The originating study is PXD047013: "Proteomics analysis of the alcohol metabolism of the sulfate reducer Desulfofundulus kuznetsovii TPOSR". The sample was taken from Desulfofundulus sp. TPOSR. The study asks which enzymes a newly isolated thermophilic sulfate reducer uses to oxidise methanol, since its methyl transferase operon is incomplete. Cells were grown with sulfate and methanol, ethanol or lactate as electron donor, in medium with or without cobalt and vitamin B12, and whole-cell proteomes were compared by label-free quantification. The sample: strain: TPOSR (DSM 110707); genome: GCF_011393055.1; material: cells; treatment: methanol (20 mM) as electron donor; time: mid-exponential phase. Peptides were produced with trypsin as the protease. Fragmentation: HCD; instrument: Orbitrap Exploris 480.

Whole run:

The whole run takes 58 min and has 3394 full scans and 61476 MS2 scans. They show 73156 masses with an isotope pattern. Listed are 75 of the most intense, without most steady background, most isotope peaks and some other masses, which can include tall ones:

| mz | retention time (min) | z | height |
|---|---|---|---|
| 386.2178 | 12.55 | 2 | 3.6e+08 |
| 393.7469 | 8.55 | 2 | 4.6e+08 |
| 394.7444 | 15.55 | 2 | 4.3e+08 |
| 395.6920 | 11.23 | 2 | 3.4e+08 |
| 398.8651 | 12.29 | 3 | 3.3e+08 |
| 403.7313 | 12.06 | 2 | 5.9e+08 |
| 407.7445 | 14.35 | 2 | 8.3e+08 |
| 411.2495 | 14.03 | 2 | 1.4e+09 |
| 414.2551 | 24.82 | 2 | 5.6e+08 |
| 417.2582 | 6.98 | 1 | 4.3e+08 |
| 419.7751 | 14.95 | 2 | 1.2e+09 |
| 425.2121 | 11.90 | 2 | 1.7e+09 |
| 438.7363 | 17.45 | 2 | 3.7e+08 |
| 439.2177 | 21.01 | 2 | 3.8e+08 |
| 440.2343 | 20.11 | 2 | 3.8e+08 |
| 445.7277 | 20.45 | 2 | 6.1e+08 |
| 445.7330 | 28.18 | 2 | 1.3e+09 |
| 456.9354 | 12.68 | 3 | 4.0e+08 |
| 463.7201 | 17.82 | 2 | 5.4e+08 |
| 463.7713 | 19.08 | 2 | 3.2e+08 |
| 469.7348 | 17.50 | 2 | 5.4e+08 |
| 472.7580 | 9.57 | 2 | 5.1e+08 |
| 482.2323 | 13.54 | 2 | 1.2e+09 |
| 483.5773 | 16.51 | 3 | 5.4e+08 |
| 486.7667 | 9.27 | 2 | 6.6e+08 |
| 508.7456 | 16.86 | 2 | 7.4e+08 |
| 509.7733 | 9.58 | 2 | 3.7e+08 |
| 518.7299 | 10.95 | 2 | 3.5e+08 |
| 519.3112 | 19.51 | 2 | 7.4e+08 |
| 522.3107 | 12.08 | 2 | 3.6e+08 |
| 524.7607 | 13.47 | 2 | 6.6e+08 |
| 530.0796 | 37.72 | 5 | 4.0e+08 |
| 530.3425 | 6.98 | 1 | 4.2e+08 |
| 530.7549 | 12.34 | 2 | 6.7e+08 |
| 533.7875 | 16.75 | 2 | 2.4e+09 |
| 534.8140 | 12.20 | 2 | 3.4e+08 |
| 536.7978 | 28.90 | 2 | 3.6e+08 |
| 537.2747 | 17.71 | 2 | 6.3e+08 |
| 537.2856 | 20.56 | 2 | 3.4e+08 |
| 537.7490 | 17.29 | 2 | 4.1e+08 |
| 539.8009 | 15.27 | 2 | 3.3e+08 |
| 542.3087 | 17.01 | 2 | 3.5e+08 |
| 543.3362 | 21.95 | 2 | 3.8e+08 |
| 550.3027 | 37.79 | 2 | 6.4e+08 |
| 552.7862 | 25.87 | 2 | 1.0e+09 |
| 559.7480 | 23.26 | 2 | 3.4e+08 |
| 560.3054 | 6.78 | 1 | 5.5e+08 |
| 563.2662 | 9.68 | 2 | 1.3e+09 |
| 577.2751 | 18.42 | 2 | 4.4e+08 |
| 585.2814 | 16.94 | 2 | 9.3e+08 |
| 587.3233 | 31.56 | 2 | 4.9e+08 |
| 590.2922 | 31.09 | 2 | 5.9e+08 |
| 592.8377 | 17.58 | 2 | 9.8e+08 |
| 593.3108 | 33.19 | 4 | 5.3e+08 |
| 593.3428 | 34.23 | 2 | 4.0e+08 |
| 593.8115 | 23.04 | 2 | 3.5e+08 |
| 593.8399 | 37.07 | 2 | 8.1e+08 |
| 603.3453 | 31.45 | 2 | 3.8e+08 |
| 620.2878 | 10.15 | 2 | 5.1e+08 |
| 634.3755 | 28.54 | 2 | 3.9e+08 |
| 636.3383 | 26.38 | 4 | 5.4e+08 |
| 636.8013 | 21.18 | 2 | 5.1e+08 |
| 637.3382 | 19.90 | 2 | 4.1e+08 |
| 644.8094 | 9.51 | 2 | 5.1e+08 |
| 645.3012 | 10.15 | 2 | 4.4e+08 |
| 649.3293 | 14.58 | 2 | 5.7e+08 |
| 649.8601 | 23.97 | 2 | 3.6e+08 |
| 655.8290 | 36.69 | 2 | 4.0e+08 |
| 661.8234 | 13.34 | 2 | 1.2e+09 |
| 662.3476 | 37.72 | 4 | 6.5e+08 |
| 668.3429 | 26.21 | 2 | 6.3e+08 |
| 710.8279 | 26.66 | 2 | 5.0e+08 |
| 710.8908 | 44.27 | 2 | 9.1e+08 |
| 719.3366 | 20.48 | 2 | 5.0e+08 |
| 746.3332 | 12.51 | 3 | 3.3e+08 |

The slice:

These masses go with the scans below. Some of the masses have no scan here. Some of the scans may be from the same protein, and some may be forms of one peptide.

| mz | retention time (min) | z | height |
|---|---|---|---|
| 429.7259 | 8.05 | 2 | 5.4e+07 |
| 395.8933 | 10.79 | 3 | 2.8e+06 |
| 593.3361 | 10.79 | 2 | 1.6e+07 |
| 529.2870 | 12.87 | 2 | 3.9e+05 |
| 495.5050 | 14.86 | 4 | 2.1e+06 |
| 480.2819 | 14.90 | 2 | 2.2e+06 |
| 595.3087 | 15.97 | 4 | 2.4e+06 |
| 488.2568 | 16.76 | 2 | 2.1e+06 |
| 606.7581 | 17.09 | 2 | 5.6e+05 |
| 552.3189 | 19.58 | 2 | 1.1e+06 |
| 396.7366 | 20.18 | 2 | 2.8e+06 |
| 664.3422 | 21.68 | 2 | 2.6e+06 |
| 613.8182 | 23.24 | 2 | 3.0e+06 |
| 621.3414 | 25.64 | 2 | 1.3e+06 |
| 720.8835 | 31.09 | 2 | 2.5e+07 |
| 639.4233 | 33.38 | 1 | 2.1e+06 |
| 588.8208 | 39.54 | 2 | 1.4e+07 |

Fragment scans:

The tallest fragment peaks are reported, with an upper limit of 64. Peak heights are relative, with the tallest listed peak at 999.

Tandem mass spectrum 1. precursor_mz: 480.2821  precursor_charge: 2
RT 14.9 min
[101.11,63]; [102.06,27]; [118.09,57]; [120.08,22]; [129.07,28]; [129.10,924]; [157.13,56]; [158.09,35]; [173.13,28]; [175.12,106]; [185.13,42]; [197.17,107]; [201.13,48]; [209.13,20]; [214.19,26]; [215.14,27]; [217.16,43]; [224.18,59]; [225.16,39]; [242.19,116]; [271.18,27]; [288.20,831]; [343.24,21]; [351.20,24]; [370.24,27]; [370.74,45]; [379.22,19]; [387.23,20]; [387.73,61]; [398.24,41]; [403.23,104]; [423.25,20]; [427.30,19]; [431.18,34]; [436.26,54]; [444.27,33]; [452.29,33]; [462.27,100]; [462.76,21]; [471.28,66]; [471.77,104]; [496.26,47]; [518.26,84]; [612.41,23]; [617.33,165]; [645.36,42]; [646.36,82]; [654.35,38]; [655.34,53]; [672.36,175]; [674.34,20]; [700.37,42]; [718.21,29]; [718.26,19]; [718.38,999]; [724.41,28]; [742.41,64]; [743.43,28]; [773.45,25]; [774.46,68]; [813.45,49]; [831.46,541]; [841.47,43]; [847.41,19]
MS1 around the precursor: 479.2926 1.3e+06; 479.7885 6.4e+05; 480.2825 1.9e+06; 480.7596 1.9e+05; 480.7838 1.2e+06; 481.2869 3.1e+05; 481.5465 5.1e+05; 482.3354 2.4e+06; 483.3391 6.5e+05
Fragment annotation: 175.12 y1; 288.20 y2; 403.23 y3; 518.26 y4; 617.33 y5; 718.38 y6; 831.46 y7; 242.19 b2; 343.24 b3; 672.36 b6; 158.09 y1-NH3; 271.18 y2-NH3; 700.37 y6-H2O; 813.45 y7-H2O; 224.18 b2-H2O; 225.16 b2-NH3; 654.35 b6-H2O; 101.11 a1; 214.19 a2; 471.28 parent-H2O++; 471.77 parent-NH3++; 173.13 internal-TV-CO; 201.13 internal-TV; 215.14 internal-LT; 431.18 internal-TVDD
Peptide call: KLTVDDIR
P(correct): 99%
Protein: Alcohol dehydrogenase, class IV (SAMN02745219_01651, A0A1M6G6R9, Desulfofundulus thermosubterraneus)

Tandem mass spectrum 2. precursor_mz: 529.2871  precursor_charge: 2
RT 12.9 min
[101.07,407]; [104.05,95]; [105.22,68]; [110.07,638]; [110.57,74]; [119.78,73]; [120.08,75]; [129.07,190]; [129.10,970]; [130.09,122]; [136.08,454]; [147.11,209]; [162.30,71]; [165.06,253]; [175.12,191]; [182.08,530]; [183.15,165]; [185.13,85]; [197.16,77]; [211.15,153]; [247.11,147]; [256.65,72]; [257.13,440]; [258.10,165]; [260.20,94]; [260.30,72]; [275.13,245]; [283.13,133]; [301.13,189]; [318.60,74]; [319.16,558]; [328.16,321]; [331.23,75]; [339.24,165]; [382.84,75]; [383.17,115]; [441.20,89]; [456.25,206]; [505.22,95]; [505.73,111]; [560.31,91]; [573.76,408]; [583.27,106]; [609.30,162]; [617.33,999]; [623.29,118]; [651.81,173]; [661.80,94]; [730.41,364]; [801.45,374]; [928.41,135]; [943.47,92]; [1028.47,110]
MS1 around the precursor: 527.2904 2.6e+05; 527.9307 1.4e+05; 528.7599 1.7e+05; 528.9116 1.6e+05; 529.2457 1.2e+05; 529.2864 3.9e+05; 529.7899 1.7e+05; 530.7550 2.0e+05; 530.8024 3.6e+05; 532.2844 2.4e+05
Fragment annotation: 147.11 y1; 260.20 y2; 331.23 y3; 560.31 y6; 617.33 y7; 730.41 y8; 801.45 y9; 129.07 b2; 257.13 b3; 328.16 b4; 129.10 y1-H2O; 130.09 y1-NH3; 456.25 y10-H2O++; 101.07 a2
Peptide call: GAQAIGGGDAIK
P(correct): 99%
Protein: NADPH-dependent 2,4-dienoyl-CoA reductase, sulfur reductase (SAMN02745219_01747, A0A1M6GIJ0, Desulfofundulus thermosubterraneus)

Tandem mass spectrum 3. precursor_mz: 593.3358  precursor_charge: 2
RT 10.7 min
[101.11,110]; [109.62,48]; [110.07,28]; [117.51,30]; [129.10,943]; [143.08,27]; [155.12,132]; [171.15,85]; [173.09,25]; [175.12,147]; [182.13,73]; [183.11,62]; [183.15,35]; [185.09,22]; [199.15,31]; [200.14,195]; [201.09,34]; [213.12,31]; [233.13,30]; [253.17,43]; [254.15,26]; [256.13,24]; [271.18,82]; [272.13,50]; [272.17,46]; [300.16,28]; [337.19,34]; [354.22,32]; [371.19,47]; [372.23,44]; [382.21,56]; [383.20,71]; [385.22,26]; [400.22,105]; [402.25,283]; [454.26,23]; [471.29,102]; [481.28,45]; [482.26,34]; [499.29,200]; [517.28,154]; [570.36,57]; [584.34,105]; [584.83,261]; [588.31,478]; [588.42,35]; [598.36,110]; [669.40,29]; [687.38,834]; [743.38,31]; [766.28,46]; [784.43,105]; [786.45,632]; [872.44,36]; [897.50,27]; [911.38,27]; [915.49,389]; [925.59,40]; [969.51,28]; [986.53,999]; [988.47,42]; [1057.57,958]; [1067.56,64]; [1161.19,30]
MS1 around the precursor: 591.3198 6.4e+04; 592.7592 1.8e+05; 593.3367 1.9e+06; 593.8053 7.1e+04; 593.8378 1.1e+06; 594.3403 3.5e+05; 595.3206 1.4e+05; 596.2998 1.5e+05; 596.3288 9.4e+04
Fragment annotation: 175.12 y1; 402.25 y3; 517.28 y4; 588.31 y5; 687.38 y6; 786.45 y7; 915.49 y8; 986.53 y9; 1057.57 y10; 200.14 b2; 271.18 b3; 400.22 b4; 499.29 b5; 598.36 b6; 669.40 b7; 784.43 b8; 385.22 y3-NH3; 969.51 y9-NH3; 182.13 b2-H2O; 183.11 b2-NH3; 253.17 b3-H2O; 254.15 b3-NH3; 382.21 b4-H2O; 383.20 b4-NH3; 481.28 b5-H2O; 482.26 b5-NH3; 101.11 a1; 372.23 a4; 471.29 a5; 570.36 a6; 584.34 parent-H2O++; 584.83 parent-NH3++; 143.08 internal-AA; 171.15 internal-VV-CO; 173.09 internal-AE-CO; 199.15 internal-VV; 201.09 internal-AE; 272.13 internal-AAE; 371.19 internal-AAEV
Peptide call: KAAEVVADQVR
P(correct): 99%
Protein: Single-stranded DNA-binding protein (ssb, A0A6N7IU33, Desulfofundulus thermobenzoicus)

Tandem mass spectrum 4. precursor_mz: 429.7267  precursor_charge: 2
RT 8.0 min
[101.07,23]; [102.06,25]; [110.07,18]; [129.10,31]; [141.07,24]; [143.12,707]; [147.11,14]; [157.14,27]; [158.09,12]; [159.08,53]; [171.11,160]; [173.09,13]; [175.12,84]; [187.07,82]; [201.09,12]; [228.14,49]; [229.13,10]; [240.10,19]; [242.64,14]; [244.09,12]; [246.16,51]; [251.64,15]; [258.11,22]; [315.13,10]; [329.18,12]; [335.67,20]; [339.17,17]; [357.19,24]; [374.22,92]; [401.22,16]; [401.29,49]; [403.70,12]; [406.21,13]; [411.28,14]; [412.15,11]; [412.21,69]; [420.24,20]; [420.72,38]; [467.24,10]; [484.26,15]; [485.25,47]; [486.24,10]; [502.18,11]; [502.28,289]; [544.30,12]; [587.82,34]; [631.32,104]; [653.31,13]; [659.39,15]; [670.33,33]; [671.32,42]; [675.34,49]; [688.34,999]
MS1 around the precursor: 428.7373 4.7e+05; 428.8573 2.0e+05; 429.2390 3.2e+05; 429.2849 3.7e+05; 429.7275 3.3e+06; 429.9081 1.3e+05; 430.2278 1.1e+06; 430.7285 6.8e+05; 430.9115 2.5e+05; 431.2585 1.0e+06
Fragment annotation: 175.12 y1; 246.16 y2; 374.22 y3; 502.28 y4; 251.64 y4++; 631.32 y5; 688.34 y6; 401.22 y7++; 171.11 b2; 228.14 b3; 158.09 y1-NH3; 229.13 y2-NH3; 357.19 y3-NH3; 484.26 y4-H2O; 485.25 y4-NH3; 670.33 y6-H2O; 335.67 y6-H2O++; 143.12 a2; 420.72 parent-H2O++; 159.08 internal-GE-CO; 187.07 internal-GE; 240.10 internal-EQ-H2O; 258.11 internal-EQ; 315.13 internal-GEQ; 101.07 immonium Q; 102.06 immonium E
Peptide call: GLGEQQAR
P(correct): 99%
Protein: NADPH-dependent 2,4-dienoyl-CoA reductase, sulfur reductase (SAMN02745219_01747, A0A1M6GIJ0, Desulfofundulus thermosubterraneus)

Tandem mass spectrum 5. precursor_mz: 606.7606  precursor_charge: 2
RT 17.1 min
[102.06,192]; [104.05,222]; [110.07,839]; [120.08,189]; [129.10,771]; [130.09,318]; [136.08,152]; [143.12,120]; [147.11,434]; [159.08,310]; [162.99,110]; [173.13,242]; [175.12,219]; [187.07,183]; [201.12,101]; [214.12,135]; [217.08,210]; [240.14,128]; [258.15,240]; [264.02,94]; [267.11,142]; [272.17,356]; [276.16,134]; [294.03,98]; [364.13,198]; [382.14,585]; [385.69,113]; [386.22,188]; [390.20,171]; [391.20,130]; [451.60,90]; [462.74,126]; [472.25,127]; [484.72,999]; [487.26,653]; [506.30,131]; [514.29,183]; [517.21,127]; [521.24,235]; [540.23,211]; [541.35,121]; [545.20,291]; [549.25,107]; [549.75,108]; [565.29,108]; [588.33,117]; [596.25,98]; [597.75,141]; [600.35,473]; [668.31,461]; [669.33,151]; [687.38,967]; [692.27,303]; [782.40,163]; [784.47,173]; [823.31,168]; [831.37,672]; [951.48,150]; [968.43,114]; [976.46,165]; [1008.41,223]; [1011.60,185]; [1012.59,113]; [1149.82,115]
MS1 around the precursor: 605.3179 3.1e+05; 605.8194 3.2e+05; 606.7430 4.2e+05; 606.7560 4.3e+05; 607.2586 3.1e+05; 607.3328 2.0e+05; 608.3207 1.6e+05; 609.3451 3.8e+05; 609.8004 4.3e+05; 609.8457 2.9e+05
Fragment annotation: 147.11 y1; 276.16 y2; 390.20 y3; 521.24 y4; 668.31 y5; 831.37 y6; 968.43 y7; 484.72 y7++; 549.25 y8++; 382.14 b3; 545.20 b4; 692.27 b5; 823.31 b6; 129.10 y1-H2O; 130.09 y1-NH3; 258.15 y2-H2O; 540.23 y8-H2O++; 364.13 b3-H2O; 217.08 a2; 517.21 a4; 597.75 parent-H2O++; 267.11 internal-EH; 102.06 immonium E; 104.05 immonium M; 110.07 immonium H; 120.08 immonium F; 136.08 immonium Y; 549.75 y8++ isotope
Peptide call: DEHYFMNEK
P(correct): 90%
Protein: NADPH-dependent 2,4-dienoyl-CoA reductase, sulfur reductase (SAMN02745219_01747, A0A1M6GIJ0, Desulfofundulus thermosubterraneus)

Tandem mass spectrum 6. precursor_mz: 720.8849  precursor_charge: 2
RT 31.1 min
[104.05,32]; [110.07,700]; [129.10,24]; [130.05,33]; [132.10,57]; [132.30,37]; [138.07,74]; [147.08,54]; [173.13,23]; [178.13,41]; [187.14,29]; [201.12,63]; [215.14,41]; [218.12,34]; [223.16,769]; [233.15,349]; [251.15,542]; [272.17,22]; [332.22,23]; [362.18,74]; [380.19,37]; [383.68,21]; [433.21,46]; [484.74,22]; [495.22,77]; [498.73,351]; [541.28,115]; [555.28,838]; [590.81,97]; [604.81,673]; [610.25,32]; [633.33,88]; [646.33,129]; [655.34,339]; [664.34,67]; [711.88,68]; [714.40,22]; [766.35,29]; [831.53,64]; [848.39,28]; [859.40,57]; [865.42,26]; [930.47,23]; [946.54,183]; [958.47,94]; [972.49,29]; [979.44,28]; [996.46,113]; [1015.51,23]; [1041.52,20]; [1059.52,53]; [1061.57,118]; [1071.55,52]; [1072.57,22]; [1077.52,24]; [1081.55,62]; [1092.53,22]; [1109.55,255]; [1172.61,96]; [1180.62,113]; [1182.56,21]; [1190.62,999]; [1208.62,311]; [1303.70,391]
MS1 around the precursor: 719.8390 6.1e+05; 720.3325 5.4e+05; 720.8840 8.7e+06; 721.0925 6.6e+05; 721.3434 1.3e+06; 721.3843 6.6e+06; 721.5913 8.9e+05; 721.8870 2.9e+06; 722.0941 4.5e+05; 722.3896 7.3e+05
Fragment annotation: 132.10 y1; 233.15 y2; 332.22 y3; 946.54 y8; 1061.57 y9; 1190.62 y10; 1303.70 y11; 251.15 b2; 380.19 b3; 495.22 b4; 610.25 b5; 766.35 b6; 383.68 b6++; 865.42 b7; 433.21 b7++; 996.46 b8; 498.73 b8++; 1109.55 b9; 555.28 b9++; 1208.62 b10; 604.81 b10++; 655.34 b11++; 215.14 y2-H2O; 1172.61 y10-H2O; 362.18 b3-H2O; 848.39 b7-NH3; 979.44 b8-NH3; 646.33 b11-H2O++; 223.16 a2; 1081.55 a9; 1180.62 a10; 711.88 parent-H2O++; 173.13 internal-VT-CO; 201.12 internal-VT; 104.05 immonium M; 110.07 immonium H
Peptide call: HIEDDRVMLVTL
P(correct): 99%
Protein: NADPH-dependent 2,4-dienoyl-CoA reductase, sulfur reductase (SAMN02745219_01747, A0A1M6GIJ0, Desulfofundulus thermosubterraneus)

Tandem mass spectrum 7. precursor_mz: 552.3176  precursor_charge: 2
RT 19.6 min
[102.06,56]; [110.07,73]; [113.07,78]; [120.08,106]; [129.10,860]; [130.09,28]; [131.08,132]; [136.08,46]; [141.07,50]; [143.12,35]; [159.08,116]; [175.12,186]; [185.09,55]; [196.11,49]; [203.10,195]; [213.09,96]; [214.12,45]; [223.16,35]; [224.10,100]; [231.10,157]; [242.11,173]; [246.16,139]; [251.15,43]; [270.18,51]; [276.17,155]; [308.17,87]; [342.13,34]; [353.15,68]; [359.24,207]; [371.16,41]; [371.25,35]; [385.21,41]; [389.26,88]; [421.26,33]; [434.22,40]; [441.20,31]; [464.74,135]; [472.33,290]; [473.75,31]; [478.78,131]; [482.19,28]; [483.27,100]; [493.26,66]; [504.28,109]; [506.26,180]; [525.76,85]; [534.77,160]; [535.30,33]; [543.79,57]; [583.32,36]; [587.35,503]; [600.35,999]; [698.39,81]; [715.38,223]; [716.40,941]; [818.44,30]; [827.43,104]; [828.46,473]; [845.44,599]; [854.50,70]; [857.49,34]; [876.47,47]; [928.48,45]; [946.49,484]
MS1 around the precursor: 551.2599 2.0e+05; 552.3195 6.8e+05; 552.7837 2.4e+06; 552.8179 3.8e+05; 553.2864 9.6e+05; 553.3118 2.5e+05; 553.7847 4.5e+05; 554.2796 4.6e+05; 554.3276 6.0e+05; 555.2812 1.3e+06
Fragment annotation: 175.12 y1; 600.35 y5; 715.38 y6; 828.46 y7; 478.78 y8++; 276.17 b2; 389.26 b3; 504.28 b4; 371.25 b3-H2O; 583.32 b5-H2O; 120.08 immonium F
Peptide call: FKLDPSIQR
P(correct): 99%
Protein: Ribosome-binding factor A (rbfA, A0A1M6B4Y1, Desulfofundulus thermosubterraneus)

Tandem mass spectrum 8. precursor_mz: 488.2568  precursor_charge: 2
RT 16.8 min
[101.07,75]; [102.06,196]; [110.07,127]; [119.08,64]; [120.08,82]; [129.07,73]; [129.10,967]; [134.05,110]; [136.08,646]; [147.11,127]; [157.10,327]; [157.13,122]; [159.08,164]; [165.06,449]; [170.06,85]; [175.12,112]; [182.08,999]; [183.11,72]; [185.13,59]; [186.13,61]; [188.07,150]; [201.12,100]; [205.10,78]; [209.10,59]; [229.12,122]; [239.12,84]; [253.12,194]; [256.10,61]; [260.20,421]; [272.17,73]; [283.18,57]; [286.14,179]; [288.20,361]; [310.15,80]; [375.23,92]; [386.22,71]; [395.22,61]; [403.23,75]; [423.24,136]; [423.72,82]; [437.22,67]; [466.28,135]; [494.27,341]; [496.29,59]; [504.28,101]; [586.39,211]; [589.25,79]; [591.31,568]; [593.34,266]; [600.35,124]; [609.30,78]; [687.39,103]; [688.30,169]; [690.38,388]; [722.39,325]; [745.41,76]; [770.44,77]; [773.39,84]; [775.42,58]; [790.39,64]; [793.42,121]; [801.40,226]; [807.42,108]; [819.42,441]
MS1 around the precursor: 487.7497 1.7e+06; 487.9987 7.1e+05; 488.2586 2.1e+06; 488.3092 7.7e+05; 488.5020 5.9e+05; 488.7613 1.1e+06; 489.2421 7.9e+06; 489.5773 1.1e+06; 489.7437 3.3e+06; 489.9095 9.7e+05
Fragment annotation: 175.12 y1; 288.20 y2; 403.23 y3; 504.28 y4; 591.31 y5; 690.38 y6; 819.42 y7; 157.10 b2; 286.14 b3; 801.40 b8; 129.10 a2; 102.06 immonium E
Peptide call: GVEVSTDLR
P(correct): 90%
Protein: Ribosome-binding factor A (rbfA, A0A1M6B4Y1, Desulfofundulus thermosubterraneus)

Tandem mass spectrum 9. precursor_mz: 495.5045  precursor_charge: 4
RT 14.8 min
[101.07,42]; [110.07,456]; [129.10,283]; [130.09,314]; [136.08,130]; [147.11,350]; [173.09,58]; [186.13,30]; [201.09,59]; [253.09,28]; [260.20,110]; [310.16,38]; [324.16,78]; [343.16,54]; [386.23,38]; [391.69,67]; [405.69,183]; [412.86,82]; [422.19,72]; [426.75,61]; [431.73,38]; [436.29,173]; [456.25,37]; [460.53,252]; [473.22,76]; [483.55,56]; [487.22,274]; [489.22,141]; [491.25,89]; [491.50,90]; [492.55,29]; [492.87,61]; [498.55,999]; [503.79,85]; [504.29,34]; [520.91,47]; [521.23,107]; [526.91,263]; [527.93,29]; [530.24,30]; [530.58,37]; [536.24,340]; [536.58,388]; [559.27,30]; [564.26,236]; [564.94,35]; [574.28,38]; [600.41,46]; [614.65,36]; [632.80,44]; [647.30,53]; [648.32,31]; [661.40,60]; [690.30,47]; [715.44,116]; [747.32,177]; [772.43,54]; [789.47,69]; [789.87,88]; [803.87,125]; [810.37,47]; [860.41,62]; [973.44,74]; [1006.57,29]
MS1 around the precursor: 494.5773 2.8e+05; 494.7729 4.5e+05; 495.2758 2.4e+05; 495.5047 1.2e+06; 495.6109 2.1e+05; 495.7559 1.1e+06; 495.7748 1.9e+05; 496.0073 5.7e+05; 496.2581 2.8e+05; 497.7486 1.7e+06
Fragment annotation: 147.11 y1; 260.20 y2; 600.41 y5; 715.44 y6; 426.75 y7++; 1006.57 y9; 503.79 y9++; 614.65 y15+++; 253.09 b2; 647.30 b5; 324.16 b5++; 810.37 b6; 405.69 b6++; 973.44 b7; 487.22 b7++; 564.26 b9++; 422.19 b10+++; 690.30 b11++; 460.53 b11+++; 747.32 b12++; 498.55 b12+++; 803.87 b13++; 536.24 b13+++; 860.41 b14++; 129.10 y1-H2O; 130.09 y1-NH3; 491.25 parent-NH3++++; 343.16 internal-DNL; 456.25 internal-DNLL; 110.07 immonium H; 136.08 immonium Y; 491.50 parent-NH3++++ isotope; 536.58 b13+++ isotope
Peptide call: HDRTHYYPGHDNLLIK
P(correct): 99%
Protein: NADPH-dependent 2,4-dienoyl-CoA reductase, sulfur reductase (SAMN02745219_01747, A0A1M6GIJ0, Desulfofundulus thermosubterraneus)

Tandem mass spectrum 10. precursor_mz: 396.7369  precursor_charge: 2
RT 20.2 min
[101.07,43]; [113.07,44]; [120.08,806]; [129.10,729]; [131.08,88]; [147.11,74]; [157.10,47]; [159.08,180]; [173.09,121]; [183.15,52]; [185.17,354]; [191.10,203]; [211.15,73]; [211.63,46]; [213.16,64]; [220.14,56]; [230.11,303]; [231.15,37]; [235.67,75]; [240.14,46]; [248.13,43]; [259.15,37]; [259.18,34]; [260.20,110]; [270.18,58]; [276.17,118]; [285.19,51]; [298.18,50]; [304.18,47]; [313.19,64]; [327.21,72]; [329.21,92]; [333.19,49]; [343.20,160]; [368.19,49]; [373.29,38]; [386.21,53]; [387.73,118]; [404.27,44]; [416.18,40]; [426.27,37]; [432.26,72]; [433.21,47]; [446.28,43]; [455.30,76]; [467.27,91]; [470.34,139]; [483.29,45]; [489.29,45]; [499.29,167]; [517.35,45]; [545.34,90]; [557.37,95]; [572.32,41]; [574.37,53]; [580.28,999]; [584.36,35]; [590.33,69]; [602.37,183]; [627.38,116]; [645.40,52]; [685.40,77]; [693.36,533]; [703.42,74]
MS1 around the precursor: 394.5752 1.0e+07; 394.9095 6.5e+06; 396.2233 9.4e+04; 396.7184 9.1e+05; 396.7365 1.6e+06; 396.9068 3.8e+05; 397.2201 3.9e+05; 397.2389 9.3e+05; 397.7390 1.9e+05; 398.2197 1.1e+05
Fragment annotation: 191.10 y2; 248.13 y3; 645.40 y7; 276.17 b2; 333.19 b3; 432.26 b4; 545.34 b5; 602.37 b6; 703.42 b7; 173.09 y2-H2O; 230.11 y3-H2O; 343.20 y4-H2O; 499.29 y6-H2O; 627.38 y7-H2O; 259.15 b2-NH3; 584.36 b6-H2O; 685.40 b7-H2O; 404.27 a4; 517.35 a5; 574.37 a6; 387.73 parent-H2O++; 270.18 internal-GVL; 285.19 internal-KGV; 327.21 internal-GVLG; 120.08 immonium F
Peptide call: FKGVLGTA
P(correct): 99%
Protein: a variant or close relative of NADPH-dependent 2,4-dienoyl-CoA reductase, sulfur reductase (SAMN02745219_01747, A0A1M6GIJ0, Desulfofundulus thermosubterraneus)

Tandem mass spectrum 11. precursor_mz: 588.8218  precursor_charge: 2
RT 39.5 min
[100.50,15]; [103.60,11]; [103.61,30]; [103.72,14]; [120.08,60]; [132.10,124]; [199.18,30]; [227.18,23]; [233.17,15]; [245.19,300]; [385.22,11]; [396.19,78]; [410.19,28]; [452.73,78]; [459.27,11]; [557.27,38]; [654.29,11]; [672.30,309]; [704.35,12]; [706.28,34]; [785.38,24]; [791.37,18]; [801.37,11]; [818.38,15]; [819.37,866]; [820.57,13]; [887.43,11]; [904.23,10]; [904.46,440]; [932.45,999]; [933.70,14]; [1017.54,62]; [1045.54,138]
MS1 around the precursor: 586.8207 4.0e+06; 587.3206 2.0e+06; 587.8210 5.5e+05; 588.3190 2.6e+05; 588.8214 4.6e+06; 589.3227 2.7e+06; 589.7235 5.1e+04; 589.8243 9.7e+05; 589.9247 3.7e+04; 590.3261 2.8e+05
Fragment annotation: 132.10 y1; 245.19 y2; 385.22 b3; 557.27 b5; 672.30 b6; 819.37 b7; 410.19 b7++; 932.45 b8; 1045.54 b9; 227.18 y2-H2O; 654.29 b6-H2O; 791.37 a7; 904.46 a8; 1017.54 a9; 120.08 immonium F
Peptide call: LDRGDDFILL
P(correct): 99%
Protein: NADPH-dependent 2,4-dienoyl-CoA reductase, sulfur reductase (SAMN02745219_01747, A0A1M6GIJ0, Desulfofundulus thermosubterraneus)

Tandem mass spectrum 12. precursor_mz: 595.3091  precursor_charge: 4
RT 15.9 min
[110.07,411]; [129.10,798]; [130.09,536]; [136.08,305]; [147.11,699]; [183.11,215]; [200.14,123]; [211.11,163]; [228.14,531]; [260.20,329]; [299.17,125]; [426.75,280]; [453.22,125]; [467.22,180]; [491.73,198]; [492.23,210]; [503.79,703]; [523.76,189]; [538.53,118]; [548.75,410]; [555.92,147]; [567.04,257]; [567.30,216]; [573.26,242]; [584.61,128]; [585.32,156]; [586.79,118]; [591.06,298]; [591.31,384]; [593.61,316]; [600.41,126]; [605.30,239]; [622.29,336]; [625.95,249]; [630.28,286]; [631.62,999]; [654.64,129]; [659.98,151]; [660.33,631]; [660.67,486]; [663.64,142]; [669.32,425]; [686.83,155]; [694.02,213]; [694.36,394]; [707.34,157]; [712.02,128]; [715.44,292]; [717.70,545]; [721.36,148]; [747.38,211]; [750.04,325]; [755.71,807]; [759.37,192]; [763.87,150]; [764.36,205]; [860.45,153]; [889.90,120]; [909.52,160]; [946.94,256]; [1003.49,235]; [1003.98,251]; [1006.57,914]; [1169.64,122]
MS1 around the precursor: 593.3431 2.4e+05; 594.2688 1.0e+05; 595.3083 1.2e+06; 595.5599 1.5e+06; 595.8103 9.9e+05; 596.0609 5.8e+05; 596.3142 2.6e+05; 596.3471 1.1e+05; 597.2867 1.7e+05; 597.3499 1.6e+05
Relative to scan 9, this peptide measures about 399.22 Da heavier. The peaks in common include scan 9's y1, y2, y5, y6, y7++, y9 and y9++. Shifted by that mass, divided by the ion's charge: that scan's b5++ to 523.76 (b9++ here), b6++ to 605.30 (b10++ here), b7++ to 686.83 (b11++ here), b9++ to 763.87 (b13++ here), b11++ to 889.90 (b15++ here).
Fragment annotation: 147.11 y1; 260.20 y2; 600.41 y5; 715.44 y6; 426.75 y7++; 909.52 y8; 1006.57 y9; 503.79 y9++; 1169.64 y10; 585.32 y10++; 694.02 y17+++; 717.70 y18+++; 538.53 y18++++; 755.71 y19+++; 567.04 y19++++; 228.14 b2; 299.17 b3; 523.76 b9++; 605.30 b10++; 686.83 b11++; 763.87 b13++; 889.90 b15++; 593.61 b15+++; 946.94 b16++; 631.62 b16+++; 669.32 b17+++; 129.10 y1-H2O; 130.09 y1-NH3; 211.11 b2-NH3; 200.14 a2; 591.06 parent-NH3++++; 110.07 immonium H; 136.08 immonium Y; 764.36 b13++ isotope
Peptide call: INATHDRTHYYPGHDNLLIK
P(correct): 99%
Protein: NADPH-dependent 2,4-dienoyl-CoA reductase, sulfur reductase (SAMN02745219_01747, A0A1M6GIJ0, Desulfofundulus thermosubterraneus)

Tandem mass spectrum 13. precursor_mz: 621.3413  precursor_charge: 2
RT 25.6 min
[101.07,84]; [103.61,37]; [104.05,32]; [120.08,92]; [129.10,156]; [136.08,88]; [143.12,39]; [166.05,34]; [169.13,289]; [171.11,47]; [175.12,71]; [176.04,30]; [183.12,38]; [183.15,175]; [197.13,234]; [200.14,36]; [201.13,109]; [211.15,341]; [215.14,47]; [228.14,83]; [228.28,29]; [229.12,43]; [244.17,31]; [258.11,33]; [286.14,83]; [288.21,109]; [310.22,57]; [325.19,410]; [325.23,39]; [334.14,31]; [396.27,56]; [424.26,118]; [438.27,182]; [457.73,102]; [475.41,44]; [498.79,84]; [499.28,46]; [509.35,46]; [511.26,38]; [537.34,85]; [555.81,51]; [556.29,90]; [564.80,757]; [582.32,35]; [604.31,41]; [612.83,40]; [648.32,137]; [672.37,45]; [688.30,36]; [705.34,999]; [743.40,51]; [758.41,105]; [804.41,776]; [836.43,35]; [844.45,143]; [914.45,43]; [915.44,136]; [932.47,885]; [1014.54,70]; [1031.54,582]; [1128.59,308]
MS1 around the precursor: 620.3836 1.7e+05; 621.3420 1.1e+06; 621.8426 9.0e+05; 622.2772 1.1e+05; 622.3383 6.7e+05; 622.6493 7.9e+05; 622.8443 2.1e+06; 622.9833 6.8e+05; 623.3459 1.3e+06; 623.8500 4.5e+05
Fragment annotation: 648.32 y6; 705.34 y7; 804.41 y8; 932.47 y9; 1031.54 y10; 1128.59 y11; 564.80 y11++; 211.15 b2; 310.22 b3; 438.27 b4; 537.34 b5; 915.44 y9-NH3; 457.73 y9-H2O++; 556.29 y11-NH3++; 183.15 a2; 509.35 a5; 612.83 parent-NH3++; 143.12 internal-GI-CO; 169.13 internal-PV-CO; 171.11 internal-GI; 197.13 internal-PV; 200.14 internal-VQ-CO; 228.14 internal-VQ; 325.19 internal-PVQ; 424.26 internal-PVQV; 101.07 immonium Q; 104.05 immonium M
Peptide call: IPVQVGGGIRDM
P(correct): 99%
Protein: 1-(5-phosphoribosyl)-5-[(5-phosphoribosylamino)methylideneamino] imidazole-4-carboxamide isomerase (hisA, A0A1M6IUJ5, Desulfofundulus thermosubterraneus)

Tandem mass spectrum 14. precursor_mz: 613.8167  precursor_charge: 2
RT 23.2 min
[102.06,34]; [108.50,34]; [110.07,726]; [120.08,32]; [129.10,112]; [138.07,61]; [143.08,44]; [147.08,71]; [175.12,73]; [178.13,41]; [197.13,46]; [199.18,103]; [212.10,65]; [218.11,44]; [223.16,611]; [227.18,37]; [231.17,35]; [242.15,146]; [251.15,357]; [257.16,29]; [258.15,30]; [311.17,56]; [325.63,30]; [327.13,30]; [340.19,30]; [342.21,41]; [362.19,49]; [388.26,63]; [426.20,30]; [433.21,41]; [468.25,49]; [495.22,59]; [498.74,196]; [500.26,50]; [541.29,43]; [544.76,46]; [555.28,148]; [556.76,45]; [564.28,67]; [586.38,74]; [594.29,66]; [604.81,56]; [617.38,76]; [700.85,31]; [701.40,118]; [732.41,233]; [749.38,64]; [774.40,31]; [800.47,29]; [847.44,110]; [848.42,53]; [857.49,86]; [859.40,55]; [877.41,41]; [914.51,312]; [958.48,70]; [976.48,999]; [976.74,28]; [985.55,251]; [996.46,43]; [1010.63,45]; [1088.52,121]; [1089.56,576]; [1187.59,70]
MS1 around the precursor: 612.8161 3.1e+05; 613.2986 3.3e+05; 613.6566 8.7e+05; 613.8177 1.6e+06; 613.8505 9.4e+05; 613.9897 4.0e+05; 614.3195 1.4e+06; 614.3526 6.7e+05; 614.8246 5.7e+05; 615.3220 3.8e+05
Relative to scan 6, this peptide measures about 214.14 Da lighter. Shared peaks include scan 6's b2, b4, b7++, b8, b8++ and b9++. Shifted by that mass: scan 6's y8 to 732.41 (y6 here), y9 to 847.44 (y7 here), y10 to 976.48 (y8 here), y11 to 1089.56 (y9 here).
Fragment annotation: 231.17 y2; 617.38 y5; 732.41 y6; 847.44 y7; 976.48 y8; 1089.56 y9; 251.15 b2; 495.22 b4; 433.21 b7++; 996.46 b8; 498.74 b8++; 555.28 b9++; 958.48 y8-H2O; 362.19 b3-H2O; 223.16 a2; 604.81 parent-H2O++; 102.06 immonium E; 110.07 immonium H
Peptide call: HIEDDRVMLV
P(correct): 99%
Protein: NADPH-dependent 2,4-dienoyl-CoA reductase, sulfur reductase (SAMN02745219_01747, A0A1M6GIJ0, Desulfofundulus thermosubterraneus)

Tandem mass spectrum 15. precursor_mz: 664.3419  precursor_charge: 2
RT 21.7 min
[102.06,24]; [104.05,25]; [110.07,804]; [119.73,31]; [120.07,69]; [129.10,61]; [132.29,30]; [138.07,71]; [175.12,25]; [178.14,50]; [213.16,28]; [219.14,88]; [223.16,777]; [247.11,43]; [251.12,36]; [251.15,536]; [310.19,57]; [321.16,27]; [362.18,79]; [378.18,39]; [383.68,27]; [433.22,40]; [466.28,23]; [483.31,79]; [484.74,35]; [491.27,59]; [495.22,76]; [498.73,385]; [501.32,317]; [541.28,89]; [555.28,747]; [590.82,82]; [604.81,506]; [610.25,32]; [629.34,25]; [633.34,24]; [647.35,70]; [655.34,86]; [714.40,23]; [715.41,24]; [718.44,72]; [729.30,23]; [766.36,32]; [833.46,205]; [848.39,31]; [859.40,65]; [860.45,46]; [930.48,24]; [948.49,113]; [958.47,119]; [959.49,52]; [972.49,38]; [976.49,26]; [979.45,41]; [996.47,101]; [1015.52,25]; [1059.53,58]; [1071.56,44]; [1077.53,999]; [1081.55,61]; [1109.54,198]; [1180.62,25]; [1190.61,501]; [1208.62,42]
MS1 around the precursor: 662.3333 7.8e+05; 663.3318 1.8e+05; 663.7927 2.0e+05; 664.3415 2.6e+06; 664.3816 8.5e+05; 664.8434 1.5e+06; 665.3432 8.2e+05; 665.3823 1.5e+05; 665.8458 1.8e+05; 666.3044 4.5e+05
Against scan 14, this peptide measures about 101.05 Da heavier. The peaks in common include that scan's b2, b4, b7++, b8, b8++ and b9++. Shifted by that mass: scan 14's y5 to 718.44 (y6 here), y6 to 833.46 (y7 here), y7 to 948.49 (y8 here), y8 to 1077.53 (y9 here), y9 to 1190.61 (y10 here).
Fragment annotation: 120.07 y1; 219.14 y2; 718.44 y6; 833.46 y7; 948.49 y8; 1077.53 y9; 1190.61 y10; 251.15 b2; 495.22 b4; 610.25 b5; 766.36 b6; 383.68 b6++; 433.22 b7++; 996.47 b8; 498.73 b8++; 1109.54 b9; 555.28 b9++; 1208.62 b10; 604.81 b10++; 102.06 y1-H2O; 930.48 y8-H2O; 1059.53 y9-H2O; 362.18 b3-H2O; 848.39 b7-NH3; 979.45 b8-NH3; 223.16 a2; 1081.55 a9; 1180.62 a10; 655.34 parent-H2O++; 213.16 internal-LV; 104.05 immonium M; 110.07 immonium H
Peptide call: HIEDDRVMLVT
P(correct): 99%
Protein: NADPH-dependent 2,4-dienoyl-CoA reductase, sulfur reductase (SAMN02745219_01747, A0A1M6GIJ0, Desulfofundulus thermosubterraneus)

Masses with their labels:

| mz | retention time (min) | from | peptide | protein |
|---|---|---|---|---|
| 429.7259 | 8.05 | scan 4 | GLGEQQAR | NADPH-dependent 2,4-dienoyl-CoA reductase, sulfur reductase (A0A1M6GIJ0) |
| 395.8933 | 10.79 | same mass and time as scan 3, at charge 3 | KAAEVVADQVR | ssb |
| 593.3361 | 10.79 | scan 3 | KAAEVVADQVR | ssb |
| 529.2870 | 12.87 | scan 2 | GAQAIGGGDAIK | NADPH-dependent 2,4-dienoyl-CoA reductase, sulfur reductase (A0A1M6GIJ0) |
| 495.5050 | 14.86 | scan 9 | HDRTHYYPGHDNLLIK | NADPH-dependent 2,4-dienoyl-CoA reductase, sulfur reductase (A0A1M6GIJ0) |
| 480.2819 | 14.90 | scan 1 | KLTVDDIR | Alcohol dehydrogenase, class IV (A0A1M6G6R9) |
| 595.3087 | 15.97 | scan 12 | INATHDRTHYYPGHDNLLIK | NADPH-dependent 2,4-dienoyl-CoA reductase, sulfur reductase (A0A1M6GIJ0) |
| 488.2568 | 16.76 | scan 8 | GVEVSTDLR | rbfA |
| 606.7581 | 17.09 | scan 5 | DEHYFMNEK | NADPH-dependent 2,4-dienoyl-CoA reductase, sulfur reductase (A0A1M6GIJ0) |
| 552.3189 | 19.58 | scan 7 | FKLDPSIQR | rbfA |
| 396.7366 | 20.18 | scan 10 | FKGVLGTA | a variant or close relative of NADPH-dependent 2,4-dienoyl-CoA reductase, sulfur reductase (A0A1M6GIJ0) |
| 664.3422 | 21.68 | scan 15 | HIEDDRVMLVT | NADPH-dependent 2,4-dienoyl-CoA reductase, sulfur reductase (A0A1M6GIJ0) |
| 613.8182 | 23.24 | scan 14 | HIEDDRVMLV | NADPH-dependent 2,4-dienoyl-CoA reductase, sulfur reductase (A0A1M6GIJ0) |
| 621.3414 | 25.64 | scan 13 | IPVQVGGGIRDM | hisA |
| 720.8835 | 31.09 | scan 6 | HIEDDRVMLVTL | NADPH-dependent 2,4-dienoyl-CoA reductase, sulfur reductase (A0A1M6GIJ0) |
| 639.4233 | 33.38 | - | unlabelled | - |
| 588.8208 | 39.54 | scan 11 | LDRGDDFILL | NADPH-dependent 2,4-dienoyl-CoA reductase, sulfur reductase (A0A1M6GIJ0) |

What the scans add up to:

- Scans 2, 4, 5, 6, 9, 10, 11, 12, 14 and 15: 10 peptides of NADPH-dependent 2,4-dienoyl-CoA reductase, sulfur reductase (SAMN02745219_01747, A0A1M6GIJ0, Desulfofundulus thermosubterraneus) or of its close relatives.
- Scans 7 and 8: 2 peptides of Ribosome-binding factor A (rbfA, A0A1M6B4Y1, Desulfofundulus thermosubterraneus). These scans cover residues 36-44 and 91-99 of its 119 residues.